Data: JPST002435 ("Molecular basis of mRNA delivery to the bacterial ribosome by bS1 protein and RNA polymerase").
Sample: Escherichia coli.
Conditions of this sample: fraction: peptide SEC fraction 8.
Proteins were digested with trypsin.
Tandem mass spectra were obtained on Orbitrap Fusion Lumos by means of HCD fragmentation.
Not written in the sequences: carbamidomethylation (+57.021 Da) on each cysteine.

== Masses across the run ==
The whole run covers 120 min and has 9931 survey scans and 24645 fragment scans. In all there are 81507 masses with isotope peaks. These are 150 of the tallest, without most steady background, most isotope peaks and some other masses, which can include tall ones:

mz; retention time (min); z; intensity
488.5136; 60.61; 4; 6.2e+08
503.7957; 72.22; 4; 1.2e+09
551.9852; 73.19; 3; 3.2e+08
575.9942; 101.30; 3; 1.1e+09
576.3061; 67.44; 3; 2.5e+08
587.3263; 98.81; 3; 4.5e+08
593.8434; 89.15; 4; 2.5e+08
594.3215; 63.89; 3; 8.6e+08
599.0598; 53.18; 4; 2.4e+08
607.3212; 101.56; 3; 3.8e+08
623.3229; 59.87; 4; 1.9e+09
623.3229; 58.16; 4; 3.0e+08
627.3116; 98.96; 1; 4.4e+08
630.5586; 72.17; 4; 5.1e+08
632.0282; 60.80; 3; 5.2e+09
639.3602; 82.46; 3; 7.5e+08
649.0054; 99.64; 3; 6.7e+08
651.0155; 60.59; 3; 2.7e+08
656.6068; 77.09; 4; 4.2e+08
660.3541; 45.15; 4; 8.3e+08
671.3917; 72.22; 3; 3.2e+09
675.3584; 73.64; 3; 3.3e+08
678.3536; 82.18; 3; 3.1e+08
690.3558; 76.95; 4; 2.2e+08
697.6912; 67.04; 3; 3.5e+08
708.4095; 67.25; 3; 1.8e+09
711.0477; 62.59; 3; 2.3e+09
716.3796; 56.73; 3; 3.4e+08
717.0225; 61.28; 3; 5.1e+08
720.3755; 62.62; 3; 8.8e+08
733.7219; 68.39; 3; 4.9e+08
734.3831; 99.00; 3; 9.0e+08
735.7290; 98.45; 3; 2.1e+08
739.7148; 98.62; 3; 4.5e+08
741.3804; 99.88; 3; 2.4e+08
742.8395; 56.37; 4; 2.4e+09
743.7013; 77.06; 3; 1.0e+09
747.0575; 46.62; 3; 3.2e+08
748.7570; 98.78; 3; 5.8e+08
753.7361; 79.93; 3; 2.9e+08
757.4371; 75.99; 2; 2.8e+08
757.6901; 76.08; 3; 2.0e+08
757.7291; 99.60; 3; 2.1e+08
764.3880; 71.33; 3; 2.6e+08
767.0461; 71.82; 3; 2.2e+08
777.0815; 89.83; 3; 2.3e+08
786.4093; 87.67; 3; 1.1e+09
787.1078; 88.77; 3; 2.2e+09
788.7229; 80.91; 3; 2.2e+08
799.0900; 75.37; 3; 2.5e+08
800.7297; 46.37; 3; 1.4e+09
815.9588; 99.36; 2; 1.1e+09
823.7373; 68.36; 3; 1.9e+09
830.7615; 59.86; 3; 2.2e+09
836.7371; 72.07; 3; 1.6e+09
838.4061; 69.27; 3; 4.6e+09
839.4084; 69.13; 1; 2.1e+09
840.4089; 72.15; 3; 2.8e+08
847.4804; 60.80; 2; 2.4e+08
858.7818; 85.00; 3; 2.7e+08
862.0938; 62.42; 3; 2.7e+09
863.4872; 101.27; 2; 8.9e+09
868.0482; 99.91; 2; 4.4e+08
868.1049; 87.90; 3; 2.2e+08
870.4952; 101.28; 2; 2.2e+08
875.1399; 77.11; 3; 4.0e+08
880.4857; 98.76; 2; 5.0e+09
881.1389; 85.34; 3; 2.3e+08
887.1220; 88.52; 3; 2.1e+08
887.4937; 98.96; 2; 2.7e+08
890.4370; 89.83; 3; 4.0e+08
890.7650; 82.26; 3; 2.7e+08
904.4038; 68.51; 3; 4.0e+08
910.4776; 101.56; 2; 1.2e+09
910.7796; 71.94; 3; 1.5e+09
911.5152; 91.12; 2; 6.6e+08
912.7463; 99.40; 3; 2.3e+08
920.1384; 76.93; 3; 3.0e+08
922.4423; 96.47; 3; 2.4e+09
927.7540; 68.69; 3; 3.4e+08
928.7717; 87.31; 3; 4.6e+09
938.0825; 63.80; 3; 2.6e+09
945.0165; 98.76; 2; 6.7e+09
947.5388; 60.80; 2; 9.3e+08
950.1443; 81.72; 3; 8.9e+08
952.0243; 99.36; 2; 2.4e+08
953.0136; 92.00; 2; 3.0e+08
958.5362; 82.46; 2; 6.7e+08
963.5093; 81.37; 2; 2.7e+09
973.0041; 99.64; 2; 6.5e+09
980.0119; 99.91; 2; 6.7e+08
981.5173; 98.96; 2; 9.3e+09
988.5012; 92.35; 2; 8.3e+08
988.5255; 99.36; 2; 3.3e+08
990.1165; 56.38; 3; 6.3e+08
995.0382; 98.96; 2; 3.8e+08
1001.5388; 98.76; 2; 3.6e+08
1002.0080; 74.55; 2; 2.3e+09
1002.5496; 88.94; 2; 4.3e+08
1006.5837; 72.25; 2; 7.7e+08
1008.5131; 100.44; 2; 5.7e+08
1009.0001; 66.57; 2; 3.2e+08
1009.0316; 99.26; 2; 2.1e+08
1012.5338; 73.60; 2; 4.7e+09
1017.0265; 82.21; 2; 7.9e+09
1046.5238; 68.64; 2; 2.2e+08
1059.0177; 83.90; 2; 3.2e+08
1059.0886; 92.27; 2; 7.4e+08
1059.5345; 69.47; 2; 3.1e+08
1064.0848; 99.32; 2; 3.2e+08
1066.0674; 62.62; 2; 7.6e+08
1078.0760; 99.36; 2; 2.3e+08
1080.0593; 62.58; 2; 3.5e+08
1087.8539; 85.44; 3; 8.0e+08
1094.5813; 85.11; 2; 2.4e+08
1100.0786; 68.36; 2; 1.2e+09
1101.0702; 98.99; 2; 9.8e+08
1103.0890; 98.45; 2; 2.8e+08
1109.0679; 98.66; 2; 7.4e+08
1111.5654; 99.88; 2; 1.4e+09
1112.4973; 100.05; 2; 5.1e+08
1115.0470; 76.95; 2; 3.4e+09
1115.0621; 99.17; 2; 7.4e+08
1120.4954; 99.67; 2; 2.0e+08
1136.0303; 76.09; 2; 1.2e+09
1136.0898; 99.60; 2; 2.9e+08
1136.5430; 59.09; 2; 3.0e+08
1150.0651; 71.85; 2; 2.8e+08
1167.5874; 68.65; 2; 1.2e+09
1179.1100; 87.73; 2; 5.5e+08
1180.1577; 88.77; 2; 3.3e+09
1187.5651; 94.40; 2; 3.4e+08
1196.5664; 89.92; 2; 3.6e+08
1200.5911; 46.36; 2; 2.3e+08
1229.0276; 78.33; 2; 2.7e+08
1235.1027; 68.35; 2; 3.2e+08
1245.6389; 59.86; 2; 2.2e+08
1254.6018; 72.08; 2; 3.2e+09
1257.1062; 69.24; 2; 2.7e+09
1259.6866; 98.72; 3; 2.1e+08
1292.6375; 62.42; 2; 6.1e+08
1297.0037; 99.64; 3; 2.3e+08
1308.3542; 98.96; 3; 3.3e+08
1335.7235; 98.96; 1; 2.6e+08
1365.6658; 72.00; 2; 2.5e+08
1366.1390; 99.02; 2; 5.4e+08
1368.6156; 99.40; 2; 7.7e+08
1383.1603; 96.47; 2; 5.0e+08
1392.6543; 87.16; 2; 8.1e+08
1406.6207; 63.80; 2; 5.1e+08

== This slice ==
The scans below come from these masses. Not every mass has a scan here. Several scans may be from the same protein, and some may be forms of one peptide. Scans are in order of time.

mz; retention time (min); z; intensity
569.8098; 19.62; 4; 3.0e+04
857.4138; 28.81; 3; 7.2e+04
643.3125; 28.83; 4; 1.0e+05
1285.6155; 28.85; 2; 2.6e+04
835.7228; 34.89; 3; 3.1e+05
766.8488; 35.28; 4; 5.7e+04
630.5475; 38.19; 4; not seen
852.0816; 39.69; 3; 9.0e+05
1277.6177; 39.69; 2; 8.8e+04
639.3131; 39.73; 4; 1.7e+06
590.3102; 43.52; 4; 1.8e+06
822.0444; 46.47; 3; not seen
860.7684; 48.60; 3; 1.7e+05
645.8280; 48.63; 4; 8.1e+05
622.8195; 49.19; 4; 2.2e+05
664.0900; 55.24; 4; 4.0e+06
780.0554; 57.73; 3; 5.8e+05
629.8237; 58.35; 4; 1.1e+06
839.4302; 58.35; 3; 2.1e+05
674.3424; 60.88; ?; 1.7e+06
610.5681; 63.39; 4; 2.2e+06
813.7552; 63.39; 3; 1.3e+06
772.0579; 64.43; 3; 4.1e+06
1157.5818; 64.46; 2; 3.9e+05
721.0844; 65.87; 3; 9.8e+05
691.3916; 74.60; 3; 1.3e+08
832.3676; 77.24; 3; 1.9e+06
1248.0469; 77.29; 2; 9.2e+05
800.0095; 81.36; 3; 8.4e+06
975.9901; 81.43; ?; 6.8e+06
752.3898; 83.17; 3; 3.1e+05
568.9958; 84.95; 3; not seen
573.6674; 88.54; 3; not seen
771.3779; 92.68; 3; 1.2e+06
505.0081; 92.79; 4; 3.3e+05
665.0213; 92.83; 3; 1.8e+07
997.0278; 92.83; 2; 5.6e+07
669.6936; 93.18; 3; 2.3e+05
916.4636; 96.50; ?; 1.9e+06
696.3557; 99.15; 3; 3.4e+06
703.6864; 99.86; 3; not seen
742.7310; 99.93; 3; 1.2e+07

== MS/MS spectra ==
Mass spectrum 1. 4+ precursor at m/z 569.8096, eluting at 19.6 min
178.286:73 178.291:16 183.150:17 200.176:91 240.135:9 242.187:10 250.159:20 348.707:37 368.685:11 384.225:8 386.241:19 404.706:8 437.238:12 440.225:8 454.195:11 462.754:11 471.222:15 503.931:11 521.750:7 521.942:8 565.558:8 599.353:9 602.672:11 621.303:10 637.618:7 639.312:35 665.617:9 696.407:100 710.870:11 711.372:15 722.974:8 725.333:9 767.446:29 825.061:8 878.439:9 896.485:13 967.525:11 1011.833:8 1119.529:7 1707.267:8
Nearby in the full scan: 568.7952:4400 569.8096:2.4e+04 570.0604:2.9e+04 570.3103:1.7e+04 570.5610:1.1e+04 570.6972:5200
Sequence: none found

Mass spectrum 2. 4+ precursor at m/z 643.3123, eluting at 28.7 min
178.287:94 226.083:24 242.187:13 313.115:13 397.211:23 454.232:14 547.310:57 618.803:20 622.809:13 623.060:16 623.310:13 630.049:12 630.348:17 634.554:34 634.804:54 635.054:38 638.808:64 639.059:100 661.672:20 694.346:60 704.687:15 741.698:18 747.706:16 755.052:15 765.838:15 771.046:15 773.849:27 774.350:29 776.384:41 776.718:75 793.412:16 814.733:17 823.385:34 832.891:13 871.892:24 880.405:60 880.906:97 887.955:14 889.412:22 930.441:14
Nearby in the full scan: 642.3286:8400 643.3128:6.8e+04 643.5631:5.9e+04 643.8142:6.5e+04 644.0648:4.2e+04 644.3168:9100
Sequence: ENSQEAHEAIRPSDVNVM[Oxidation]AESLK
How sure: 0.90
Protein: DNA topoisomerase 1 (topA, P06612)
Labelled peaks:
178.287 94 ?
226.083 24 b2-18
242.187 13 y2-18
313.115 13 b3-18
397.211 23 y7^2
454.232 14 y8^2
547.310 57 y5
618.803 20 ?
622.809 13 ?
623.060 16 ?
623.310 13 ?
630.049 12 ?
630.348 17 y6-64
634.554 34 ?
634.804 54 ?
635.054 38 ?
638.808 64 precursor-18^4
639.059 100 precursor-17^4
661.672 20 y18^3
694.346 60 y6
704.687 15 y19^3
741.698 18 ?
747.706 16 ?
755.052 15 ?
765.838 15 ?
771.046 15 ?
773.849 27 b14-18^2
774.350 29 b14-18^2 13C
776.384 41 y21^3
776.718 75 y21^3 13C
793.412 16 y7
814.733 17 ?
823.385 34 b15-18^2
832.891 13 ?
871.892 24 ?
880.405 60 b16-18^2
880.906 97 b16-17^2
887.955 14 y16^2
889.412 22 b16^2
930.441 14 ?

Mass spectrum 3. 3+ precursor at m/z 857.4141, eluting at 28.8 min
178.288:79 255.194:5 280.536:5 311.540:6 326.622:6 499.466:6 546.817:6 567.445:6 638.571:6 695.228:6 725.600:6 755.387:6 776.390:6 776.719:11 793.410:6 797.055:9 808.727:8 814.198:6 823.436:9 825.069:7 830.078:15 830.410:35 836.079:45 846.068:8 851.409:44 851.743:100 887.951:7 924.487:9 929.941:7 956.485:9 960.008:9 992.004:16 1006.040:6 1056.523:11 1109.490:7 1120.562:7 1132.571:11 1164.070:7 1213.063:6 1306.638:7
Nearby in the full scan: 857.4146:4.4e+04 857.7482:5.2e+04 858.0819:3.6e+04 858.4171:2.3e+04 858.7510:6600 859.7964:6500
Sequence: ENSQEAHEAIRPSDVNVM[Oxidation]AESLK
How sure: 0.90
Protein: DNA topoisomerase 1 (topA, P06612)
Labelled peaks:
178.288 79 ?
255.194 5 ?
280.536 5 ?
311.540 6 ?
326.622 6 ?
499.466 6 ?
546.817 6 ?
567.445 6 ?
638.571 6 ?
695.228 6 ?
725.600 6 ?
755.387 6 ?
776.390 6 y7-17
776.719 11 ?
793.410 6 y7
797.055 9 ?
808.727 8 ?
814.198 6 ?
823.436 9 y15^2
825.069 7 ?
830.078 15 ?
830.410 35 ?
836.079 45 precursor-64^3
846.068 8 ?
851.409 44 precursor-18^3
851.743 100 precursor-17^3
887.951 7 y16^2
924.487 9 y17-64^2
929.941 7 b17-18^2
956.485 9 y17^2
960.008 9 y18-64^2
992.004 16 y18^2
1006.040 6 ?
1056.523 11 y19^2
1109.490 7 b10
1120.562 7 y20^2
1132.571 11 ?
1164.070 7 y21^2
1213.063 6 ?
1306.638 7 ?

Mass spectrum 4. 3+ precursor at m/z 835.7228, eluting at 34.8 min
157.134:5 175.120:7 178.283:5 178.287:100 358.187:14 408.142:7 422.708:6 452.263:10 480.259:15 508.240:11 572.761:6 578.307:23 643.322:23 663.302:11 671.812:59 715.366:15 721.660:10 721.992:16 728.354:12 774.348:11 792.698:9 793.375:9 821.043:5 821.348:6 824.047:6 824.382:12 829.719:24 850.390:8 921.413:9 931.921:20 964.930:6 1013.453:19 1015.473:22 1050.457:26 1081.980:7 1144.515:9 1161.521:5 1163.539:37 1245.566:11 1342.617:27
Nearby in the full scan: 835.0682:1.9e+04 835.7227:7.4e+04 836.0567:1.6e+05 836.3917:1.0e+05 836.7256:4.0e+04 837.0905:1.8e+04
Sequence: LASAHYYDELPTEGNEHGQAFR
How sure: 0.99
Protein: Fumarate hydratase class I, anaerobic (fumB, P14407)
Labelled peaks:
157.134 5 a2
175.120 7 y1
178.283 5 ?
178.287 100 ?
358.187 14 y6^2
408.142 7 int(YDE)
422.708 6 y7^2
452.263 10 a5
480.259 15 b5
508.240 11 y9^2
572.761 6 y10^2
578.307 23 y5
643.322 23 b6
663.302 11 y12-17^2
671.812 59 y12^2
715.366 15 y6
721.660 10 ?
721.992 16 ?
728.354 12 y13^2
774.348 11 y20^3
792.698 9 ?
793.375 9 ?
821.043 5 ?
821.348 6 ?
824.047 6 ?
824.382 12 ?
829.719 24 precursor-18^3
850.390 8 y15^2
921.413 9 b8
931.921 20 y16^2
964.930 6 ?
1013.453 19 y17^2
1015.473 22 y9
1050.457 26 b9
1081.980 7 y18^2
1144.515 9 y10
1161.521 5 ?
1163.539 37 b10
1245.566 11 y11
1342.617 27 y12

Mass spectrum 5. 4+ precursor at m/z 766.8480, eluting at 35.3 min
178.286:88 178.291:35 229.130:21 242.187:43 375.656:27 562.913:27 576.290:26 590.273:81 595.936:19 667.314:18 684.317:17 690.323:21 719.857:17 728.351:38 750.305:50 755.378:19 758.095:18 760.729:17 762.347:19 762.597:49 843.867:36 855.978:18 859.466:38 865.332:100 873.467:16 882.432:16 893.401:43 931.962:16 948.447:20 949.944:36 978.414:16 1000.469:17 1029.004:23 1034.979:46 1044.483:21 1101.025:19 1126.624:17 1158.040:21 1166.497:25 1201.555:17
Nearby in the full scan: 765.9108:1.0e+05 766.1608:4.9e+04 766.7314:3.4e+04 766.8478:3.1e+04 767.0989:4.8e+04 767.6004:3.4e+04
Sequence: AEKDPEEGGMRPNQM[Oxidation]VLTSIDCPTCGR
How sure: 0.50
Could also be: AEKDPEEGGM[Oxidation]RPNQMVLTSIDCPTCGR (confidence 0.40)
The fragments leave the site open.
Protein: DNA topoisomerase 1 (topA, P06612)
Labelled peaks (best match):
178.286 88 ?
178.291 35 ?
229.130 21 ?
242.187 43 ?
375.656 27 y6^2
562.913 27 b15^3
576.290 26 ?
590.273 81 y5
595.936 19 b16^3
667.314 18 b18^3
684.317 17 ?
690.323 21 ?
719.857 17 ?
728.351 38 ?
750.305 50 y6
755.378 19 ?
758.095 18 ?
760.729 17 ?
762.347 19 precursor-18^4
762.597 49 precursor-17^4
843.867 36 b15^2
855.978 18 ?
859.466 38 ?
865.332 100 y7
873.467 16 ?
882.432 16 ?
893.401 43 b16^2
931.962 16 ?
948.447 20 ?
949.944 36 b17^2
978.414 16 y8
1000.469 17 b18^2
1029.004 23 ?
1034.979 46 b19-18^2
1044.483 21 ?
1101.025 19 ?
1126.624 17 ?
1158.040 21 b21^2
1166.497 25 y10
1201.555 17 ?

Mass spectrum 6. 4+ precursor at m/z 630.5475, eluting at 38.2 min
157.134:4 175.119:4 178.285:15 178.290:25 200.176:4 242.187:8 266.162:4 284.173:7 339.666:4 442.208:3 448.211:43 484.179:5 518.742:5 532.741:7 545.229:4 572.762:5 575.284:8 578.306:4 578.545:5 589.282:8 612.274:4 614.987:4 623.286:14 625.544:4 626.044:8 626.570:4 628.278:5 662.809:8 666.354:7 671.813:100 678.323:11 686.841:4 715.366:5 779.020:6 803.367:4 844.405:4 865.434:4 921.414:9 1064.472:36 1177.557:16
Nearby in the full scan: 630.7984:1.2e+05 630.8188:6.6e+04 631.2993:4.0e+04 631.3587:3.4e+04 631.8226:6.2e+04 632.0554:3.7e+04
Sequence: LASAHYYDE[Methyl]LPTEGNEHGQAFR
How sure: 0.40
Protein: Fumarate hydratase class I, anaerobic (fumB, P14407), if the peptide is right
Labelled peaks:
157.134 4 a2
175.119 4 y1
178.285 15 ?
178.290 25 ?
200.176 4 ?
242.187 8 ?
266.162 4 ?
284.173 7 ?
339.666 4 ?
442.208 3 ?
448.211 43 y12^3
484.179 5 ?
518.742 5 ?
532.741 7 b9^2
545.229 4 ?
572.762 5 y10^2
575.284 8 ?
578.306 4 y5
578.545 5 ?
589.282 8 b10^2
612.274 4 ?
614.987 4 ?
623.286 14 y11^2
625.544 4 ?
626.044 8 precursor-18^4
626.570 4 ?
628.278 5 ?
662.809 8 y12-18^2
666.354 7 ?
671.813 100 y12^2
678.323 11 ?
686.841 4 ?
715.366 5 y6
779.020 6 y20^3
803.367 4 ?
844.405 4 y7
865.434 4 ?
921.414 9 b8
1064.472 36 b9
1177.557 16 b10

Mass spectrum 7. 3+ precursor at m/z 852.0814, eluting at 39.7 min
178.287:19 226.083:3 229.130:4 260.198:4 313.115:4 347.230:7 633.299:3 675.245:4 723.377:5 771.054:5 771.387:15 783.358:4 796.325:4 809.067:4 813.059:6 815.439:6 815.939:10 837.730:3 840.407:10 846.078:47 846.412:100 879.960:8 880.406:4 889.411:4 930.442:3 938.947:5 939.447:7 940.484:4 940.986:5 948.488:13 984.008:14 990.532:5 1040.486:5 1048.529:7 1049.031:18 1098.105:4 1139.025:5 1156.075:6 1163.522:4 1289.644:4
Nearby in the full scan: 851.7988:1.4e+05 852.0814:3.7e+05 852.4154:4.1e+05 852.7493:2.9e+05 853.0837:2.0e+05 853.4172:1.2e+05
Compared with scan 2, this peptide measures about 16.00 Da lighter. Shared peaks include scan 2's b16^2. Shifted by that mass, divided by the ion's charge: scan 2's y16^2 to 879.96, y21^3 to 771.05.
Sequence: ENSQEAHEAIRPSDVNVMAESLK
How sure: 0.99
Protein: DNA topoisomerase 1 (topA, P06612)
Labelled peaks:
178.287 19 ?
226.083 3 b2-18
229.130 4 ?
260.198 4 y2
313.115 4 b3-18
347.230 7 y3
633.299 3 b11^2
675.245 4 ?
723.377 5 y13^2
771.054 5 y21^3
771.387 15 ?
783.358 4 ?
796.325 4 b7
809.067 4 y22^3
813.059 6 ?
815.439 6 y15^2
815.939 10 y15^2 13C
837.730 3 ?
840.407 10 ?
846.078 47 precursor-18^3
846.412 100 precursor-17^3
879.960 8 y16^2
880.406 4 b16-18^2
889.411 4 b16^2
930.442 3 b17-17^2
938.947 5 b17^2
939.447 7 b17^2 13C
940.484 4 ?
940.986 5 ?
948.488 13 y17^2
984.008 14 y18^2
990.532 5 y9
1040.486 5 ?
1048.529 7 y19^2
1049.031 18 y19^2 13C
1098.105 4 ?
1139.025 5 b21-18^2
1156.075 6 y21^2
1163.522 4 ?
1289.644 4 y12

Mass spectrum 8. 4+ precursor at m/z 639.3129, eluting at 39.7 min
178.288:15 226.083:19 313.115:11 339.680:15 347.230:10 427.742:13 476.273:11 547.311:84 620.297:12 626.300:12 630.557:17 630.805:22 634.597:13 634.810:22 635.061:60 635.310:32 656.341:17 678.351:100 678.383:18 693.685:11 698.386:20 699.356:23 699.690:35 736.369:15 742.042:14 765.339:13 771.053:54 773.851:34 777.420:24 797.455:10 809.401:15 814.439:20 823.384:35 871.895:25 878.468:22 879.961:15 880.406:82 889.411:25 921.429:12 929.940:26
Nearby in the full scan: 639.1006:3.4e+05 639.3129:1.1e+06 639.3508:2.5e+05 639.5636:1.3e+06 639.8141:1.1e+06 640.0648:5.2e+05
The same neutral mass as scan 7, in a different charge state and at about the same time. Recurring here: scan 7's b16^2, y3, y16^2 and y21^3.
Sequence: ENSQEAHEAIRPSDVNVMAESLK
How sure: 0.90
Protein: DNA topoisomerase 1 (topA, P06612)
Labelled peaks:
178.288 15 ?
226.083 19 b2-18
313.115 11 b3-18
339.680 15 y6^2
347.230 10 y3
427.742 13 ?
476.273 11 y4
547.311 84 y5
620.297 12 ?
626.300 12 b17^3
630.557 17 ?
630.805 22 ?
634.597 13 ?
634.810 22 precursor-18^4
635.061 60 precursor-17^4
635.310 32 precursor-17^4 13C
656.341 17 y18^3
678.351 100 y6
678.383 18 ?
693.685 11 ?
698.386 20 ?
699.356 23 y19^3
699.690 35 y19^3 13C
736.369 15 ?
742.042 14 y20^3
765.339 13 ?
771.053 54 y21^3
773.851 34 b14-18^2
777.420 24 y7
797.455 10 ?
809.401 15 ?
814.439 20 ?
823.384 35 b15-18^2
871.895 25 ?
878.468 22 ?
879.961 15 y16^2
880.406 82 b16-18^2
889.411 25 b16^2
921.429 12 ?
929.940 26 b17-18^2

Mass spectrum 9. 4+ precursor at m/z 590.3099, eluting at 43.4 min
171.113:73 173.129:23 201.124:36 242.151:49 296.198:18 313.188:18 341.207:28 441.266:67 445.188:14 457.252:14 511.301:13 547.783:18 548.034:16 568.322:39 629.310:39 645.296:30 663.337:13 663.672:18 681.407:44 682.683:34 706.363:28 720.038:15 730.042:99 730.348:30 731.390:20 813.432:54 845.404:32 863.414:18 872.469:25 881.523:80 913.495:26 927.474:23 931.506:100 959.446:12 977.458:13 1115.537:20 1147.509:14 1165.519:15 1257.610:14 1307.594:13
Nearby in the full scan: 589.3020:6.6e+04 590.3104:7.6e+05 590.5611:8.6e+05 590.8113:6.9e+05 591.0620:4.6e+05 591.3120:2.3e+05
Sequence: ALGRDGM[Oxidation]IEVTVTIRDNQPEK
How sure: 0.60
Protein: Uncharacterized isomerase YddE (yddE, P58292), if the peptide is right
Labelled peaks:
171.113 73 ?
173.129 23 ?
201.124 36 ?
242.151 49 b3
296.198 18 ?
313.188 18 ?
341.207 28 ?
441.266 67 ?
445.188 14 ?
457.252 14 ?
511.301 13 ?
547.783 18 ?
548.034 16 ?
568.322 39 ?
629.310 39 ?
645.296 30 ?
663.337 13 ?
663.672 18 ?
681.407 44 ?
682.683 34 ?
706.363 28 y18^3
720.038 15 ?
730.042 99 ?
730.348 30 y6
731.390 20 ?
813.432 54 ?
845.404 32 ?
863.414 18 ?
872.469 25 b16^2
881.523 80 ?
913.495 26 ?
927.474 23 ?
931.506 100 ?
959.446 12 b9
977.458 13 ?
1115.537 20 ?
1147.509 14 ?
1165.519 15 ?
1257.610 14 ?
1307.594 13 ?

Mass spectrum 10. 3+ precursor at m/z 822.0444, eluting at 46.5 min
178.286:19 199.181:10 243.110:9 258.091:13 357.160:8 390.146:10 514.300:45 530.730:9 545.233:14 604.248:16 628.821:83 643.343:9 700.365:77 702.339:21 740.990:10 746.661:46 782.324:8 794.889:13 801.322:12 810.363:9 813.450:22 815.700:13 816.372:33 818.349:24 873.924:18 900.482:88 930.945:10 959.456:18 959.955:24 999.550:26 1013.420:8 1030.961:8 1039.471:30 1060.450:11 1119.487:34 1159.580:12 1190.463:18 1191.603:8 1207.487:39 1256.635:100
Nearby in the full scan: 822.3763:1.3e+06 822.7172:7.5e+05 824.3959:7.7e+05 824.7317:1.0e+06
Sequence: ILCCGNGTSAANAQHFAASMINR
How sure: 0.90
Protein: DnaA initiator-associating protein DiaA (diaA, P66818)
Labelled peaks:
178.286 19 ?
199.181 10 a2
243.110 9 ?
258.091 13 ?
357.160 8 ?
390.146 10 ?
514.300 45 ?
530.730 9 ?
545.233 14 ?
604.248 16 ?
628.821 83 ?
643.343 9 ?
700.365 77 ?
702.339 21 ?
740.990 10 ?
746.661 46 y21^3
782.324 8 ?
794.889 13 y15^2
801.322 12 ?
810.363 9 ?
813.450 22 ?
815.700 13 ?
816.372 33 precursor-17^3
818.349 24 ?
873.924 18 y17^2
900.482 88 ?
930.945 10 y18^2
959.456 18 y19^2
959.955 24 y19^2 13C
999.550 26 ?
1013.420 8 ?
1030.961 8 y20-17^2
1039.471 30 y20^2
1060.450 11 ?
1119.487 34 y21^2
1159.580 12 ?
1190.463 18 ?
1191.603 8 ?
1207.487 39 ?
1256.635 100 ?

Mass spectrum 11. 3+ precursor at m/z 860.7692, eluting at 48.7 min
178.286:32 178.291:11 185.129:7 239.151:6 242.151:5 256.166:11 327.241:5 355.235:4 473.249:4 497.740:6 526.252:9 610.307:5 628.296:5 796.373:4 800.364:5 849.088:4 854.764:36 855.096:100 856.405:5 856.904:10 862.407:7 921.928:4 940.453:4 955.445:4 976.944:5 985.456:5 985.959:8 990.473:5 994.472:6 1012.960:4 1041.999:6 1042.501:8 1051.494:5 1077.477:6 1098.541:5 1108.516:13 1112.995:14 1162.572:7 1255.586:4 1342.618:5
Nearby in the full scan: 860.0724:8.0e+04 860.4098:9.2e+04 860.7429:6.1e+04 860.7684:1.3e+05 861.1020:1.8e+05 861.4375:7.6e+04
Sequence: QKQLLQELQESFGGPTGEHNSPR
How sure: 0.99
Protein: Chaperone protein DnaJ (dnaJ, Q8XA65)
Labelled peaks:
178.286 32 ?
178.291 11 ?
185.129 7 ?
239.151 6 b2-18
242.151 5 int(QL)
256.166 11 ?
327.241 5 ?
355.235 4 int(QLL)
473.249 4 y4
497.740 6 y9^2
526.252 9 y10^2
610.307 5 y5
628.296 5 y12^2
796.373 4 y7
800.364 5 y15^2
849.088 4 ?
854.764 36 precursor-18^3
855.096 100 precursor-17^3
856.405 5 ?
856.904 10 y16^2
862.407 7 ?
921.928 4 ?
940.453 4 ?
955.445 4 ?
976.944 5 y18-17^2
985.456 5 y18^2
985.959 8 y18^2 13C
990.473 5 ?
994.472 6 y9
1012.960 4 ?
1041.999 6 y19^2
1042.501 8 y19^2 13C
1051.494 5 y10
1077.477 6 ?
1098.541 5 y20^2
1108.516 13 y11
1112.995 14 ?
1162.572 7 y21^2
1255.586 4 y12
1342.618 5 y13

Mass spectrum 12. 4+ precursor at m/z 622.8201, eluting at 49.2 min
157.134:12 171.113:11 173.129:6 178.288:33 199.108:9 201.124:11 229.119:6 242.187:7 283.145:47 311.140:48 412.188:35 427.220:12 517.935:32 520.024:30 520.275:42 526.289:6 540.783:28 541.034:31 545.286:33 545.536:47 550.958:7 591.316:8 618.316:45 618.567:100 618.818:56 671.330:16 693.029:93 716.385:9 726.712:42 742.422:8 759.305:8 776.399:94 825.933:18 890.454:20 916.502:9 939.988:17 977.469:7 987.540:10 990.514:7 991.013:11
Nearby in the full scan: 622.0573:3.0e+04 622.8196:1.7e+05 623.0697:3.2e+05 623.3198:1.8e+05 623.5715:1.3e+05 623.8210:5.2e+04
Sequence: YFTPTVEVPICGHATVAAHYVR
How sure: 0.99
Protein: Uncharacterized isomerase YddE (yddE, P58292)
Labelled peaks:
157.134 12 ?
171.113 11 int(VA)
173.129 6 int(TV-28)
178.288 33 ?
199.108 9 int(TP)
201.124 11 int(TV)
229.119 6 int(VE)
242.187 7 ?
283.145 47 a2
311.140 48 b2
412.188 35 b3
427.220 12 int(PTVE)
517.935 32 y14^3
520.024 30 y19^4
520.275 42 y19^4 13C
526.289 6 int(PTVEV)
540.783 28 ?
541.034 31 ?
545.286 33 y20^4
545.536 47 y20^4 13C
550.958 7 y15^3
591.316 8 y11^2
618.316 45 precursor-18^4
618.567 100 precursor-17^4
618.818 56 precursor-17^4 13C
671.330 16 y12^2
693.029 93 y19^3
716.385 9 y6
726.712 42 y20^3
742.422 8 ?
759.305 8 ?
776.399 94 y14^2
825.933 18 y15^2
890.454 20 y16^2
916.502 9 y8
939.988 17 y17^2
977.469 7 ?
987.540 10 y9
990.514 7 y18^2
991.013 11 y18^2 13C

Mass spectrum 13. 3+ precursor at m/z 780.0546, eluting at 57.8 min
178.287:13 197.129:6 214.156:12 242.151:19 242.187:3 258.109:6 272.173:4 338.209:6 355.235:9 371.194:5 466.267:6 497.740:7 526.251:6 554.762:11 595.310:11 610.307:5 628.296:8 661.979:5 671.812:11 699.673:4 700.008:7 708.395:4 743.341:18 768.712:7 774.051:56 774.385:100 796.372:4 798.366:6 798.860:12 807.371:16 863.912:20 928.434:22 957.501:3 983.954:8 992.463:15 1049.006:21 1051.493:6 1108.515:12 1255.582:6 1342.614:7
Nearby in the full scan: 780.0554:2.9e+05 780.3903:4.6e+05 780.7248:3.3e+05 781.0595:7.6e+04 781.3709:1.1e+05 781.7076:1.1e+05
Against scan 11, this peptide measures about 242.14 Da lighter. Shared peaks include scan 11's y7, y9^2, y10, y10^2, y11, y12, y12^2 and y13.
Sequence: QLLQELQE[Methyl]SFGGPTGEHNSPR
How sure: 0.90
Protein: Chaperone protein DnaJ (dnaJ, Q8XA65)
Labelled peaks:
178.287 13 ?
197.129 6 ?
214.156 12 a2
242.151 19 b2
242.187 3 ?
258.109 6 int(QE)
272.173 4 y2
338.209 6 b3-17
355.235 9 b3
371.194 5 int(LQE)
466.267 6 b4-17
497.740 7 y9^2
526.251 6 y10^2
554.762 11 y11^2
595.310 11 b5-17
610.307 5 y5
628.296 8 y12^2
661.979 5 y18^3
671.812 11 y13^2
699.673 4 y19^3
700.008 7 y19^3 13C
708.395 4 b6-17
743.341 18 y14^2
768.712 7 ?
774.051 56 precursor-18^3
774.385 100 precursor-17^3
796.372 4 y7
798.366 6 y15-18^2
798.860 12 y15-17^2
807.371 16 y15^2
863.912 20 y16^2
928.434 22 y17^2
957.501 3 ?
983.954 8 y18-17^2
992.463 15 y18^2
1049.006 21 y19^2
1051.493 6 y10
1108.515 12 y11
1255.582 6 y12
1342.614 7 y13

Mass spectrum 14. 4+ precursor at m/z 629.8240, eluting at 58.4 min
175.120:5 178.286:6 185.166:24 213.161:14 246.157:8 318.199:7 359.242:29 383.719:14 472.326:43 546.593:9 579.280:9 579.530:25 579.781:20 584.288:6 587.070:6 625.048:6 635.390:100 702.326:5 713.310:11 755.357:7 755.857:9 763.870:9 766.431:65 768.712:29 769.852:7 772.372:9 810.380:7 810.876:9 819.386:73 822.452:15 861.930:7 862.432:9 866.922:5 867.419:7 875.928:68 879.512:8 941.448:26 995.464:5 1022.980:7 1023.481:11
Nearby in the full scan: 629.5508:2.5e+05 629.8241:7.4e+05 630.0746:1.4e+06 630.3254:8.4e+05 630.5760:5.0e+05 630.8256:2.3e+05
Sequence: VIMVDHEGNKVDGDQIMYIIAR
How sure: 0.90
Protein: Phosphoglucosamine mutase (glmM, Q8X9L2)
Labelled peaks:
175.120 5 y1
178.286 6 ?
185.166 24 a2
213.161 14 b2
246.157 8 y2
318.199 7 y5^2
359.242 29 y3
383.719 14 y6^2
472.326 43 y4
546.593 9 b15^3
579.280 9 ?
579.530 25 ?
579.781 20 ?
584.288 6 b16^3
587.070 6 ?
625.048 6 ?
635.390 100 y5
702.326 5 ?
713.310 11 ?
755.357 7 b14^2
755.857 9 b14^2 13C
763.870 9 ?
766.431 65 y6
768.712 29 y20^3
769.852 7 ?
772.372 9 ?
810.380 7 b15-18^2
810.876 9 b15-17^2
819.386 73 b15^2
822.452 15 ?
861.930 7 ?
862.432 9 ?
866.922 5 b16-18^2
867.419 7 b16-17^2
875.928 68 b16^2
879.512 8 y7
941.448 26 b17^2
995.464 5 b9
1022.980 7 b18^2
1023.481 11 b18^2 13C

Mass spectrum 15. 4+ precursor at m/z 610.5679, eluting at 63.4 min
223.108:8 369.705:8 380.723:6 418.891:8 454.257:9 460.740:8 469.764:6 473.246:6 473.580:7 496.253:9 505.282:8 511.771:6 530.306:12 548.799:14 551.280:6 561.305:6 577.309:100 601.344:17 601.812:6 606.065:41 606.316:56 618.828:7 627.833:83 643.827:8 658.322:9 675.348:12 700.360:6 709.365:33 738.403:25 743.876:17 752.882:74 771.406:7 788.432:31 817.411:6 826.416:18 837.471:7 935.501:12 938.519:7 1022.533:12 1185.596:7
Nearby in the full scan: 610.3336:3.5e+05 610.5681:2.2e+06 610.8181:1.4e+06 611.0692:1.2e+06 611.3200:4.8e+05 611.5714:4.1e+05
Sequence: GKDFLNLFSYTGSATVHAGLGGAR
How sure: 0.99
Protein: Ribosomal RNA large subunit methyltransferase K/L (rlmL, P75864)
Labelled peaks:
223.108 8 ?
369.705 8 y8^2
380.723 6 ?
418.891 8 y14^3
454.257 9 ?
460.740 8 ?
469.764 6 y10^2
473.246 6 y15^3
473.580 7 y15^3 13C
496.253 9 ?
505.282 8 y11^2
511.771 6 b9^2
530.306 12 y6
548.799 14 y12^2
551.280 6 y17^3
561.305 6 b5
577.309 100 y13^2
601.344 17 y7
601.812 6 ?
606.065 41 precursor-18^4
606.316 56 precursor-17^4
618.828 7 y14-18^2
627.833 83 y14^2
643.827 8 b11^2
658.322 9 b6-17
675.348 12 b6
700.360 6 y15-18^2
709.365 33 y15^2
738.403 25 y8
743.876 17 y16-18^2
752.882 74 y16^2
771.406 7 b7-17
788.432 31 b7
817.411 6 y17-18^2
826.416 18 y17^2
837.471 7 y9
935.501 12 b8
938.519 7 y10
1022.533 12 b9
1185.596 7 b10

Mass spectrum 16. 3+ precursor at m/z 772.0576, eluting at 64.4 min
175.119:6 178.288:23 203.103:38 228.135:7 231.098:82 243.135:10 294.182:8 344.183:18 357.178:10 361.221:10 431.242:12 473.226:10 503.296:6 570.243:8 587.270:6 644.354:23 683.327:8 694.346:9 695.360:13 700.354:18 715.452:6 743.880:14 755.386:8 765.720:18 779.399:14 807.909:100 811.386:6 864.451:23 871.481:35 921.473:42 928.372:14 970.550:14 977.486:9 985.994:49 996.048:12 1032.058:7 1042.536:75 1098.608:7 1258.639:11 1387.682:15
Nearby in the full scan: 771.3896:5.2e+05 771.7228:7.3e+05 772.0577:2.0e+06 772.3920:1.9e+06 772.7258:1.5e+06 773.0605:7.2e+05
Sequence: TELENLGAVECQVVQGGVHFK
How sure: 0.99
Protein: Ribosomal RNA large subunit methyltransferase K/L (rlmL, P75864)
Labelled peaks:
175.119 6 ?
178.288 23 ?
203.103 38 a2
228.135 7 int(NL)
231.098 82 b2
243.135 10 int(EL)
294.182 8 y2
344.183 18 b3
357.178 10 int(LEN)
361.221 10 ?
431.242 12 y3
473.226 10 b4
503.296 6 ?
570.243 8 b5-17
587.270 6 b5
644.354 23 y6
683.327 8 b6-17
694.346 9 y12^2
695.360 13 y19^3
700.354 18 b6
715.452 6 ?
743.880 14 y13^2
755.386 8 y7-17
765.720 18 ?
779.399 14 y14^2
807.909 100 y15^2
811.386 6 b8-17
864.451 23 y16^2
871.481 35 y8
921.473 42 y17^2
928.372 14 ?
970.550 14 y9
977.486 9 y18-17^2
985.994 49 y18^2
996.048 12 ?
1032.058 7 ?
1042.536 75 y19^2
1098.608 7 y10
1258.639 11 y11
1387.682 15 y12

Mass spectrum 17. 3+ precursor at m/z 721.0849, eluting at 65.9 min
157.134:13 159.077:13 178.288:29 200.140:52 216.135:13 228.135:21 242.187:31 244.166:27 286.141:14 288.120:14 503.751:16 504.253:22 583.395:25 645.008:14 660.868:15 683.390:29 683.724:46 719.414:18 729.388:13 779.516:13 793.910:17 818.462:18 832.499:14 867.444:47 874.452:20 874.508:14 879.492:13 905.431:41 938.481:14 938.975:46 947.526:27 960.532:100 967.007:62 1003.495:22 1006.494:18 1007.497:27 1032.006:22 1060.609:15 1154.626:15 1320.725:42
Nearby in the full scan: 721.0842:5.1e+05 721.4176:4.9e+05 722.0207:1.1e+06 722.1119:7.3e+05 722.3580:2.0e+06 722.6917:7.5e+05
Sequence: IKGDLVSKPYIDITLNLMK
How sure: 0.90
Protein: 3-phosphoshikimate 1-carboxyvinyltransferase (aroA, P0A6D4)
Labelled peaks:
157.134 13 ?
159.077 13 ?
178.288 29 ?
200.140 52 ?
216.135 13 ?
228.135 21 ?
242.187 31 b2
244.166 27 ?
286.141 14 int(GDL)
288.120 14 ?
503.751 16 ?
504.253 22 ?
583.395 25 ?
645.008 14 ?
660.868 15 y11^2
683.390 29 y18^3
683.724 46 y18^3 13C
719.414 18 y6
729.388 13 ?
779.516 13 ?
793.910 17 ?
818.462 18 ?
832.499 14 y7
867.444 47 ?
874.452 20 ?
874.508 14 y15^2
879.492 13 ?
905.431 41 ?
938.481 14 ?
938.975 46 ?
947.526 27 y8
960.532 100 y17^2
967.007 62 ?
1003.495 22 ?
1006.494 18 ?
1007.497 27 ?
1032.006 22 ?
1060.609 15 y9
1154.626 15 ?
1320.725 42 y11

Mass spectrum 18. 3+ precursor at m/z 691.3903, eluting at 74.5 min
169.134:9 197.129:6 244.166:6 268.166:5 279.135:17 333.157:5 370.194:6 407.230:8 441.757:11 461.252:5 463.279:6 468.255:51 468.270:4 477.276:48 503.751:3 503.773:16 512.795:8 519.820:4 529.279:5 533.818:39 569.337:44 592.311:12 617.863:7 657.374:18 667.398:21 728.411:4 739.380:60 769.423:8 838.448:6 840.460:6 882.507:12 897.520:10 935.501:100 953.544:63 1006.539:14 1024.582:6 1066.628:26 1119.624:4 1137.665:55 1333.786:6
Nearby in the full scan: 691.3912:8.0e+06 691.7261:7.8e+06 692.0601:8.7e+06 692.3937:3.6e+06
Sequence: no confident match

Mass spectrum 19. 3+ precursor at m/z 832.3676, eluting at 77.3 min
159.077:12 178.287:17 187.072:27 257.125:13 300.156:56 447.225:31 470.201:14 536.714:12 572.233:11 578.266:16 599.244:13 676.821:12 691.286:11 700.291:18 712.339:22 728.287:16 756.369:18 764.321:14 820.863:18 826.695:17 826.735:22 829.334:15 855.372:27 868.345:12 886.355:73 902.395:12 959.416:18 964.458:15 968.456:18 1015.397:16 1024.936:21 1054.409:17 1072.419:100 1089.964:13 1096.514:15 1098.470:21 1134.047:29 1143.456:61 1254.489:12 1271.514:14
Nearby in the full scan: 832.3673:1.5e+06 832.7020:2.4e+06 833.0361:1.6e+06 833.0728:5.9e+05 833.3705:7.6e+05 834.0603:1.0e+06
Sequence: DALFMNYLQQQAGEGTEEHQDA
How sure: 0.99
Protein: Protein-export protein SecB (secB, P0AG88)
Labelled peaks:
159.077 12 a2
178.287 17 ?
187.072 27 b2
257.125 13 int(QQ)
300.156 56 b3
447.225 31 b4
470.201 14 y4
536.714 12 y10^2
572.233 11 y11^2
578.266 16 b5
599.244 13 y5
676.821 12 ?
691.286 11 y13-18^2
700.291 18 y13^2
712.339 22 ?
728.287 16 y6
756.369 18 ?
764.321 14 y14^2
820.863 18 y15^2
826.695 17 precursor-17^3
826.735 22 ?
829.334 15 y7
855.372 27 b7
868.345 12 y8-18
886.355 73 y8
902.395 12 y16^2
959.416 18 y17^2
964.458 15 ?
968.456 18 b8
1015.397 16 y9
1024.936 21 y18^2
1054.409 17 y10-18
1072.419 100 y10
1089.964 13 y19-17^2
1096.514 15 b9
1098.470 21 y19^2
1134.047 29 ?
1143.456 61 y11
1254.489 12 y12-17
1271.514 14 y12

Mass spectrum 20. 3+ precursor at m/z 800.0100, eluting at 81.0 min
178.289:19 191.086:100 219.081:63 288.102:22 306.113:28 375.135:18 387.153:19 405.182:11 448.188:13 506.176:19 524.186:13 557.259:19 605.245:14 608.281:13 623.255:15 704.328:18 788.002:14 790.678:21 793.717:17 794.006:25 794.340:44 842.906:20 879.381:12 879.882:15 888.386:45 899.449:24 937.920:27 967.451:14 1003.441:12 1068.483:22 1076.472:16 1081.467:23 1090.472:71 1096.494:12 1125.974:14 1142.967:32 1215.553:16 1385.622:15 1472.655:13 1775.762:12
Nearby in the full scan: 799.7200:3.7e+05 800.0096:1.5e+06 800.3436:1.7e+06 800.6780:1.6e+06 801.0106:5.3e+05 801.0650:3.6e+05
Sequence: unidentified

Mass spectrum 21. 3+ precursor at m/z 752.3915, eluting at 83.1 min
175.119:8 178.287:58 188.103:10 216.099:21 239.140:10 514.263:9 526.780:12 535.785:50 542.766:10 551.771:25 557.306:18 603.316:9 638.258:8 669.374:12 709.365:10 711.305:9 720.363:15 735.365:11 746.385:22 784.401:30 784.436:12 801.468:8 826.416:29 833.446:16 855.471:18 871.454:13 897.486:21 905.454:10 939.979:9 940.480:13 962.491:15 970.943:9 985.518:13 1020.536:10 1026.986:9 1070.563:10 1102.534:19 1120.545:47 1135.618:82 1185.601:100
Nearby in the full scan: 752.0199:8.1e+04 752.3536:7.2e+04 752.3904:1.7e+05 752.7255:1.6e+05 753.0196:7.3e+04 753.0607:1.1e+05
Sequence: DFLNLFSYTGSATVHAGLGGAR with an M+1 precursor
How sure: 0.50
Could also be: QAVREAEPEIYHDVTRWR (confidence 0.15)
More than one sequence is compatible with the scan.
Protein: Ribosomal RNA large subunit methyltransferase K/L (rlmL, P75864), if the peptide is right
Labelled peaks (best match):
175.119 8 y1
178.287 58 ?
188.103 10 ?
216.099 21 int(GSA)
239.140 10 ?
514.263 9 ?
526.780 12 ?
535.785 50 ?
542.766 10 ?
551.771 25 ?
557.306 18 ?
603.316 9 b5
638.258 8 ?
669.374 12 ?
709.365 10 y15^2
711.305 9 ?
720.363 15 ?
735.365 11 ?
746.385 22 ?
784.401 30 ?
784.436 12 ?
801.468 8 ?
826.416 29 y17^2
833.446 16 ?
855.471 18 ?
871.454 13 ?
897.486 21 ?
905.454 10 ?
939.979 9 y19^2
940.480 13 y19^2 13C
962.491 15 ?
970.943 9 ?
985.518 13 ?
1020.536 10 ?
1026.986 9 ?
1070.563 10 ?
1102.534 19 ?
1120.545 47 ?
1135.618 82 ?
1185.601 100 ?

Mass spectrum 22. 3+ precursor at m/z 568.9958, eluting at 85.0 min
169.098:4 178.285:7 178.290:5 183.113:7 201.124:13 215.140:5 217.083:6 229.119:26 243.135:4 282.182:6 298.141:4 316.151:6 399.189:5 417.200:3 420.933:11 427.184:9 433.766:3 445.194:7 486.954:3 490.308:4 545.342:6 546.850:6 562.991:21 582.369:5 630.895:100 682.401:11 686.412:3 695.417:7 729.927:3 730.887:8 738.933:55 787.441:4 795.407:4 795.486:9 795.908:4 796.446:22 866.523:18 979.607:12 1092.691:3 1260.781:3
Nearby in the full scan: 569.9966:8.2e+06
Sequence: LDSEPALIALHSLLGR
How sure: 0.99
Protein: Ribosomal RNA large subunit methyltransferase K/L (rlmL, P75864)
Labelled peaks:
169.098 4 int(PA)
178.285 7 ?
178.290 5 ?
183.113 7 ?
201.124 13 a2
215.140 5 ?
217.083 6 int(SE)
229.119 26 b2
243.135 4 ?
282.182 6 int(PAL)
298.141 4 b3-18
316.151 6 b3
399.189 5 ?
417.200 3 a4
420.933 11 ?
427.184 9 b4-18
433.766 3 y8^2
445.194 7 b4
486.954 3 ?
490.308 4 y9^2
545.342 6 y5
546.850 6 y10^2
562.991 21 precursor-18^3
582.369 5 y11^2
630.895 100 y12^2
682.401 11 y6
686.412 3 y13-18^2
695.417 7 y13^2
729.927 3 y14-18^2
730.887 8 ?
738.933 55 y14^2
787.441 4 y15-18^2
795.407 4 ?
795.486 9 y7
795.908 4 ?
796.446 22 y15^2
866.523 18 y8
979.607 12 y9
1092.691 3 y10
1260.781 3 y12

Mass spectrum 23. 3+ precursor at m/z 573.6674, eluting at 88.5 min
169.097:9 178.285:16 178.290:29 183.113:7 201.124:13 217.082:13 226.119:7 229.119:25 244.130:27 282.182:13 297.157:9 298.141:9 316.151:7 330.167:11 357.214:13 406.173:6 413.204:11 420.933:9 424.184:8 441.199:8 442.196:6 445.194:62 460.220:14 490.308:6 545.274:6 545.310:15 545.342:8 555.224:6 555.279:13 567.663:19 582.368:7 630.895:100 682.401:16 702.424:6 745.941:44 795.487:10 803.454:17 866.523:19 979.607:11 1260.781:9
Relative to scan 22, this peptide measures about 14.01 Da heavier. Recurring here: that scan's y6, y7, y8, y9, y9^2, y11^2, y12 and y12^2. Moved by the same mass, divided by the ion's charge: that scan's y13^2 to 702.42, y14^2 to 745.94, y15^2 to 803.45.
Sequence: LDSE[Methyl]PALIALHSLLGR
How sure: 0.90
Protein: Ribosomal RNA large subunit methyltransferase K/L (rlmL, P75864)
Labelled peaks:
169.097 9 int(PA)
178.285 16 ?
178.290 29 ?
183.113 7 ?
201.124 13 a2
217.082 13 ?
226.119 7 ?
229.119 25 b2
244.130 27 ?
282.182 13 int(PAL)
297.157 9 ?
298.141 9 b3-18
316.151 7 b3
330.167 11 ?
357.214 13 ?
406.173 6 ?
413.204 11 ?
420.933 9 ?
424.184 8 ?
441.199 8 b4-18
442.196 6 ?
445.194 62 ?
460.220 14 ?
490.308 6 y9^2
545.274 6 ?
545.310 15 ?
545.342 8 y5
555.224 6 ?
555.279 13 ?
567.663 19 precursor-18^3
582.368 7 y11^2
630.895 100 y12^2
682.401 16 y6
702.424 6 y13^2
745.941 44 y14^2
795.487 10 y7
803.454 17 y15^2
866.523 19 y8
979.607 11 y9
1260.781 9 y12

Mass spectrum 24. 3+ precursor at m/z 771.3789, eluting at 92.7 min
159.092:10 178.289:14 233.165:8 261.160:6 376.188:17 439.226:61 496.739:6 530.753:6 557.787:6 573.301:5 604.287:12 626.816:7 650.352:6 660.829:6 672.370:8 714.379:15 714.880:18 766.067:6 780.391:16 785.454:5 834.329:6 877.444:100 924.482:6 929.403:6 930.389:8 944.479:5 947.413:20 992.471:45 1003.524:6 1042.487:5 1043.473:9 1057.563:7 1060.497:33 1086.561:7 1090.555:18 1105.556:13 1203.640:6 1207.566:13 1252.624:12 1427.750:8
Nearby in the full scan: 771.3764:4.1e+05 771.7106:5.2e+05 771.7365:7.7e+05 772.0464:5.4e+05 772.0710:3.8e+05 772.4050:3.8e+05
Sequence: EANEQFDLIFIDPPTFSNSK
How sure: 0.90
Protein: Ribosomal RNA large subunit methyltransferase K/L (rlmL, P75864)
Labelled peaks:
159.092 10 ?
178.289 14 ?
233.165 8 int(IF-28)
261.160 6 int(IF)
376.188 17 int(FDL)
439.226 61 y8^2
496.739 6 y9^2
530.753 6 ?
557.787 6 ?
573.301 5 ?
604.287 12 ?
626.816 7 y11^2
650.352 6 ?
660.829 6 ?
672.370 8 ?
714.379 15 ?
714.880 18 ?
766.067 6 ?
780.391 16 y7
785.454 5 ?
834.329 6 b7
877.444 100 y8
924.482 6 ?
929.403 6 b8-18
930.389 8 b8-17
944.479 5 ?
947.413 20 b8
992.471 45 y9
1003.524 6 ?
1042.487 5 b9-18
1043.473 9 b9-17
1057.563 7 ?
1060.497 33 b9
1086.561 7 ?
1090.555 18 ?
1105.556 13 y10
1203.640 6 ?
1207.566 13 b10
1252.624 12 y11
1427.750 8 ?
Probable second peptide in the scan: TPQAASPLASWLSYLENLHSK/3 at m/z 771.74, with 924.48 b10; 1003.52 y8; 1090.56 y9; 1203.64 y10

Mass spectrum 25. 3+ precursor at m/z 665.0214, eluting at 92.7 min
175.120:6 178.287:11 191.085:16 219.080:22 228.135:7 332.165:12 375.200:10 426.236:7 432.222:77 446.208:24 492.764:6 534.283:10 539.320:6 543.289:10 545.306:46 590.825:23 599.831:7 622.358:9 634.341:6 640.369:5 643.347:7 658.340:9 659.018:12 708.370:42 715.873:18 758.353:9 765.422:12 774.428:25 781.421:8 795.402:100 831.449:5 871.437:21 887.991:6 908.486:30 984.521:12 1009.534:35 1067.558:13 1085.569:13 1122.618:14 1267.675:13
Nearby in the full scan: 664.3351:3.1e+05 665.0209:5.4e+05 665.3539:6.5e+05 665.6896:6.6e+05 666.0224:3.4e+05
Sequence: SMLNPGSALLTLSYLGAER
How sure: 0.99
Protein: Enoyl-[acyl-carrier-protein] reductase [NADH] FabI (fabI, P0AEK5)
Labelled peaks:
175.120 6 y1
178.287 11 ?
191.085 16 a2
219.080 22 b2
228.135 7 int(LN)
332.165 12 b3
375.200 10 y3
426.236 7 int(PGSAL)
432.222 77 y4
446.208 24 b4
492.764 6 ?
534.283 10 ?
539.320 6 int(PGSALL)
543.289 10 ?
545.306 46 y5
590.825 23 ?
599.831 7 ?
622.358 9 ?
634.341 6 ?
640.369 5 ?
643.347 7 ?
658.340 9 ?
659.018 12 precursor-18^3
708.370 42 y6
715.873 18 ?
758.353 9 b8
765.422 12 y15-18^2
774.428 25 y15^2
781.421 8 ?
795.402 100 y7
831.449 5 y16^2
871.437 21 b9
887.991 6 y17^2
908.486 30 y8
984.521 12 b10
1009.534 35 y9
1067.558 13 b11-18
1085.569 13 b11
1122.618 14 y10
1267.675 13 b13-18

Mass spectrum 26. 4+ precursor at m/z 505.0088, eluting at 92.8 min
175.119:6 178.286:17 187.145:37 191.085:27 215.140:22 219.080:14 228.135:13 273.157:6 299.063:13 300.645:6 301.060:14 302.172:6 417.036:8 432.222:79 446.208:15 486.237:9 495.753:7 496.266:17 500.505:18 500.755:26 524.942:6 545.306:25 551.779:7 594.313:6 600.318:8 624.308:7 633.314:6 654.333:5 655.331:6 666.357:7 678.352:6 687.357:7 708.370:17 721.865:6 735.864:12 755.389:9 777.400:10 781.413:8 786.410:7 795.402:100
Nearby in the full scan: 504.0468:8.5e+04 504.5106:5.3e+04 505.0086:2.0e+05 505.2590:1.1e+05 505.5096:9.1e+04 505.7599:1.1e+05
Sequence: no reliable match

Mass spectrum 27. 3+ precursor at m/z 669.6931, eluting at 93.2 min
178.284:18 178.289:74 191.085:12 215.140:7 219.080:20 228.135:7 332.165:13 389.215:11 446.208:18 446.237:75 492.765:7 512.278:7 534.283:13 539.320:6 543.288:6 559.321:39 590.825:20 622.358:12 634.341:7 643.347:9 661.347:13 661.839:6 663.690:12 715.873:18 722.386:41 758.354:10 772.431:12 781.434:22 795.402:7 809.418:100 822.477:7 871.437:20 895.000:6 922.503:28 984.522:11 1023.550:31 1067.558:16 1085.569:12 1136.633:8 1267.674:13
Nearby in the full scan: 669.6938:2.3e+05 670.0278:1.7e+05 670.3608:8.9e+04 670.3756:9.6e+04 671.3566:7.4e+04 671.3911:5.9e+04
Against scan 25, the neutral mass is about 14.02 Da heavier. Shared peaks include that scan's b2, b3, b4, b8, b9, b10 and b11. Shifted by that mass: scan 25's y3 to 389.22, y4 to 446.24, y5 to 559.32, y6 to 722.39, y7 to 809.42.
Sequence: SMLNPGSALLTLSYLGAE[Methyl]R
How sure: 0.85
Protein: Enoyl-[acyl-carrier-protein] reductase [NADH] FabI (fabI, P0AEK5)
Labelled peaks:
178.284 18 ?
178.289 74 ?
191.085 12 a2
215.140 7 int(LT)
219.080 20 b2
228.135 7 int(LN)
332.165 13 b3
389.215 11 y3
446.208 18 b4
446.237 75 y4
492.765 7 ?
512.278 7 y9^2
534.283 13 ?
539.320 6 int(PGSALL)
543.288 6 ?
559.321 39 y5
590.825 20 ?
622.358 12 ?
634.341 7 ?
643.347 9 ?
661.347 13 ?
661.839 6 ?
663.690 12 precursor-18^3
715.873 18 ?
722.386 41 y6
758.354 10 b8
772.431 12 y15-18^2
781.434 22 y15^2
795.402 7 ?
809.418 100 y7
822.477 7 ?
871.437 20 b9
895.000 6 y17^2
922.503 28 y8
984.522 11 b10
1023.550 31 y9
1067.558 16 b11-18
1085.569 12 b11
1136.633 8 y10
1267.674 13 b13-18

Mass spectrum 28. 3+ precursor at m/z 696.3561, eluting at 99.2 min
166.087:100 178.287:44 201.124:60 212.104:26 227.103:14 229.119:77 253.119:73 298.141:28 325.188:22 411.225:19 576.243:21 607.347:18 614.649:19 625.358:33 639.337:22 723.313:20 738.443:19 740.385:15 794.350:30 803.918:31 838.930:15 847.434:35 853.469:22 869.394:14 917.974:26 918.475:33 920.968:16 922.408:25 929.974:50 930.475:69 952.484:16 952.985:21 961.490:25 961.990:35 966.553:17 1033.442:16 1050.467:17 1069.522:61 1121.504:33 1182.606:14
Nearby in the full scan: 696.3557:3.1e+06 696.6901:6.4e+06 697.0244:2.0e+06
Sequence: VEPEALTLLAQQAFHDASF
How sure: 0.99
Protein: Fumarate hydratase class I, anaerobic (fumB, P14407)
Labelled peaks:
166.087 100 y1
178.287 44 ?
201.124 60 a2
212.104 26 ?
227.103 14 int(EP)
229.119 77 b2
253.119 73 y2
298.141 28 int(PEA)
325.188 22 ?
411.225 19 int(PEAL)
576.243 21 y5
607.347 18 ?
614.649 19 ?
625.358 33 int(PEALTL)
639.337 22 b6
723.313 20 y6
738.443 19 ?
740.385 15 b7
794.350 30 y7
803.918 31 ?
838.930 15 ?
847.434 35 ?
853.469 22 b8
869.394 14 ?
917.974 26 b17^2
918.475 33 b17^2 13C
920.968 16 y17-18^2
922.408 25 y8
929.974 50 y17^2
930.475 69 y17^2 13C
952.484 16 b18-18^2
952.985 21 b18-17^2
961.490 25 b18^2
961.990 35 b18^2 13C
966.553 17 b9
1033.442 16 y9-17
1050.467 17 y9
1069.522 61 ?
1121.504 33 y10
1182.606 14 ?

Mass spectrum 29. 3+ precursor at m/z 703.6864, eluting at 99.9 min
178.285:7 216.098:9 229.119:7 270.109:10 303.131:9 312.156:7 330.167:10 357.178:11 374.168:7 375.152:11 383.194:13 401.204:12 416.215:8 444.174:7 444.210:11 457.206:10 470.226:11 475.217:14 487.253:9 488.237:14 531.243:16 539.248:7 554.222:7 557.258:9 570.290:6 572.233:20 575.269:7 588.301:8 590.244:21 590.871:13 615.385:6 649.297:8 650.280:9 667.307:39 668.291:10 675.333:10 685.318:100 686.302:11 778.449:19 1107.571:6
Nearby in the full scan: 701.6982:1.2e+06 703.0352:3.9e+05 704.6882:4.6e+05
Sequence: DLDTASSQLADDVYEVVLR
How sure: 0.60
Protein: Protein-export protein SecB (secB, P0AG88), if the peptide is right
Labelled peaks:
178.285 7 ?
216.098 9 ?
229.119 7 b2
270.109 10 ?
303.131 9 ?
312.156 7 ?
330.167 10 ?
357.178 11 ?
374.168 7 ?
375.152 11 ?
383.194 13 ?
401.204 12 ?
416.215 8 ?
444.174 7 ?
444.210 11 ?
457.206 10 ?
470.226 11 ?
475.217 14 ?
487.253 9 ?
488.237 14 ?
531.243 16 ?
539.248 7 ?
554.222 7 ?
557.258 9 ?
570.290 6 ?
572.233 20 ?
575.269 7 ?
588.301 8 ?
590.244 21 ?
590.871 13 ?
615.385 6 y5
649.297 8 ?
650.280 9 ?
667.307 39 ?
668.291 10 ?
675.333 10 ?
685.318 100 ?
686.302 11 ?
778.449 19 y6
1107.571 6 y9

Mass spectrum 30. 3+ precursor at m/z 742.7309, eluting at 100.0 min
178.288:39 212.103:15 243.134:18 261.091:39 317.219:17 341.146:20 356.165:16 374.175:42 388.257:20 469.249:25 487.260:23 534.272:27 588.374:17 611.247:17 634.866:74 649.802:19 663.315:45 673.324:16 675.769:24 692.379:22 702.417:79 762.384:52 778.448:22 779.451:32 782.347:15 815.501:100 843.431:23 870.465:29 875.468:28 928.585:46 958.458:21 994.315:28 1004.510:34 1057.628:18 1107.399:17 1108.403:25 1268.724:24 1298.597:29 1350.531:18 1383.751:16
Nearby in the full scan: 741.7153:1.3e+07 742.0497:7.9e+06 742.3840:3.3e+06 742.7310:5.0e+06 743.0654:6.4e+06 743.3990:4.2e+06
Sequence: EMLIADGIDPNELLNSLAAVK
How sure: 0.99
Protein: DNA-binding protein H-NS (hns, P0ACG0)
Labelled peaks:
178.288 39 ?
212.103 15 int(PN)
243.134 18 int(EL)
261.091 39 b2
317.219 17 y3
341.146 20 int(PNE)
356.165 16 b3-18
374.175 42 b3
388.257 20 y4
469.249 25 b4-18
487.260 23 b4
534.272 27 ?
588.374 17 y6
611.247 17 ?
634.866 74 y12^2
649.802 19 ?
663.315 45 ?
673.324 16 b6
675.769 24 ?
692.379 22 y13^2
702.417 79 y7
762.384 52 ?
778.448 22 ?
779.451 32 ?
782.347 15 ?
815.501 100 y8
843.431 23 b8
870.465 29 y17^2
875.468 28 ?
928.585 46 y9
958.458 21 b9
994.315 28 ?
1004.510 34 ?
1057.628 18 y10
1107.399 17 ?
1108.403 25 ?
1268.724 24 y12
1298.597 29 b12
1350.531 18 ?
1383.751 16 y13
Probable second peptide in the scan: CDMVDDEELLELVEMEVR/3 at m/z 742.00, with 534.27 y4; 663.32 y5; 762.38 y6; 875.47 y7; 994.32 b8; 1004.51 y8; 1107.40 b9

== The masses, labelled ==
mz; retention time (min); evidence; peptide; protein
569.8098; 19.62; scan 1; no label; -
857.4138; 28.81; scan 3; ENSQEAHEAIRPSDVNVM[Oxidation]AESLK; topA
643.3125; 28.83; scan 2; ENSQEAHEAIRPSDVNVM[Oxidation]AESLK; topA
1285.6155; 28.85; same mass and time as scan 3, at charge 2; ENSQEAHEAIRPSDVNVM[Oxidation]AESLK; topA
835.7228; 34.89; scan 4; LASAHYYDELPTEGNEHGQAFR; fumB
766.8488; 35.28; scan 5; AEKDPEEGGMRPNQM[Oxidation]VLTSIDCPTCGR (site uncertain); topA
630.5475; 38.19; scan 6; LASAHYYDE[Methyl]LPTEGNEHGQAFR (only a guess); fumB, if the peptide is right
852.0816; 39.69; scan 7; ENSQEAHEAIRPSDVNVMAESLK; topA
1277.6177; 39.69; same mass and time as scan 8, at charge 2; ENSQEAHEAIRPSDVNVMAESLK; topA
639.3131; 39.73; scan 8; ENSQEAHEAIRPSDVNVMAESLK; topA
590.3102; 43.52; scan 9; ALGRDGM[Oxidation]IEVTVTIRDNQPEK (uncertain); yddE, if the peptide is right
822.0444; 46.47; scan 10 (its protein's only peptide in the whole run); ILCCGNGTSAANAQHFAASMINR; diaA (rests on one peptide)
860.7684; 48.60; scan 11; QKQLLQELQESFGGPTGEHNSPR; dnaJ
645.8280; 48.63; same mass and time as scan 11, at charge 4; QKQLLQELQESFGGPTGEHNSPR; dnaJ
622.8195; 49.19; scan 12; YFTPTVEVPICGHATVAAHYVR; yddE
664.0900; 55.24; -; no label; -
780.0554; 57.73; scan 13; QLLQELQE[Methyl]SFGGPTGEHNSPR; dnaJ
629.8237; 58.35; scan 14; VIMVDHEGNKVDGDQIMYIIAR; glmM
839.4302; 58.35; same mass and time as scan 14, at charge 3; VIMVDHEGNKVDGDQIMYIIAR; glmM
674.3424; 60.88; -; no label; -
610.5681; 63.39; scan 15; GKDFLNLFSYTGSATVHAGLGGAR; rlmL
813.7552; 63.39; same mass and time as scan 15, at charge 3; GKDFLNLFSYTGSATVHAGLGGAR; rlmL
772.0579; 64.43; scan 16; TELENLGAVECQVVQGGVHFK; rlmL
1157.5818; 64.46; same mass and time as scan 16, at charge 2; TELENLGAVECQVVQGGVHFK; rlmL
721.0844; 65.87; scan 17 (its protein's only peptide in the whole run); IKGDLVSKPYIDITLNLMK; aroA (rests on one peptide)
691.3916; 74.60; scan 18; no label; -
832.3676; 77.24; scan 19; DALFMNYLQQQAGEGTEEHQDA; secB
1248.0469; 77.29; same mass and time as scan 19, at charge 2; DALFMNYLQQQAGEGTEEHQDA; secB
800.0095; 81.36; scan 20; no label; -
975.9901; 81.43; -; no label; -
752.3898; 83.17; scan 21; DFLNLFSYTGSATVHAGLGGAR with an M+1 precursor (only a guess); rlmL, if the peptide is right
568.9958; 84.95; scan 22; LDSEPALIALHSLLGR; rlmL
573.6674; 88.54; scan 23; LDSE[Methyl]PALIALHSLLGR; rlmL
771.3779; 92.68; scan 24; EANEQFDLIFIDPPTFSNSK; rlmL
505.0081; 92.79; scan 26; no label; -
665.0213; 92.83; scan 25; SMLNPGSALLTLSYLGAER; fabI
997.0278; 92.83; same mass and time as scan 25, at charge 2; SMLNPGSALLTLSYLGAER; fabI
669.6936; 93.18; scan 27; SMLNPGSALLTLSYLGAE[Methyl]R; fabI
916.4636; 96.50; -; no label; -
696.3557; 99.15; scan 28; VEPEALTLLAQQAFHDASF; fumB
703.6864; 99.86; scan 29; DLDTASSQLADDVYEVVLR (uncertain); secB, if the peptide is right
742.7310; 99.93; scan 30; EMLIADGIDPNELLNSLAAVK; hns

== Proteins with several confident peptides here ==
- Scans 2, 3, 5, 7 and 8: 2 peptides of DNA topoisomerase 1 (topA, P06612). These scans cover residues 359-381 and 578-604 of its 865 residues.
- Scans 4 and 28: 2 peptides of Fumarate hydratase class I, anaerobic (fumB, P14407). These scans cover residues 42-60 and 247-268 of its 548 residues. Scan 6 may belong here too.
- Scans 11 and 13: 2 peptides of Chaperone protein DnaJ (dnaJ, Q8XA65). These scans cover residues 337-359 of its 376 residues.
- Scans 15, 16, 22, 23 and 24: 4 peptides of Ribosomal RNA large subunit methyltransferase K/L (rlmL, P75864). These scans cover residues 18-38, 316-331, 539-562 and 604-623 of its 702 residues. Scan 21 may belong here too.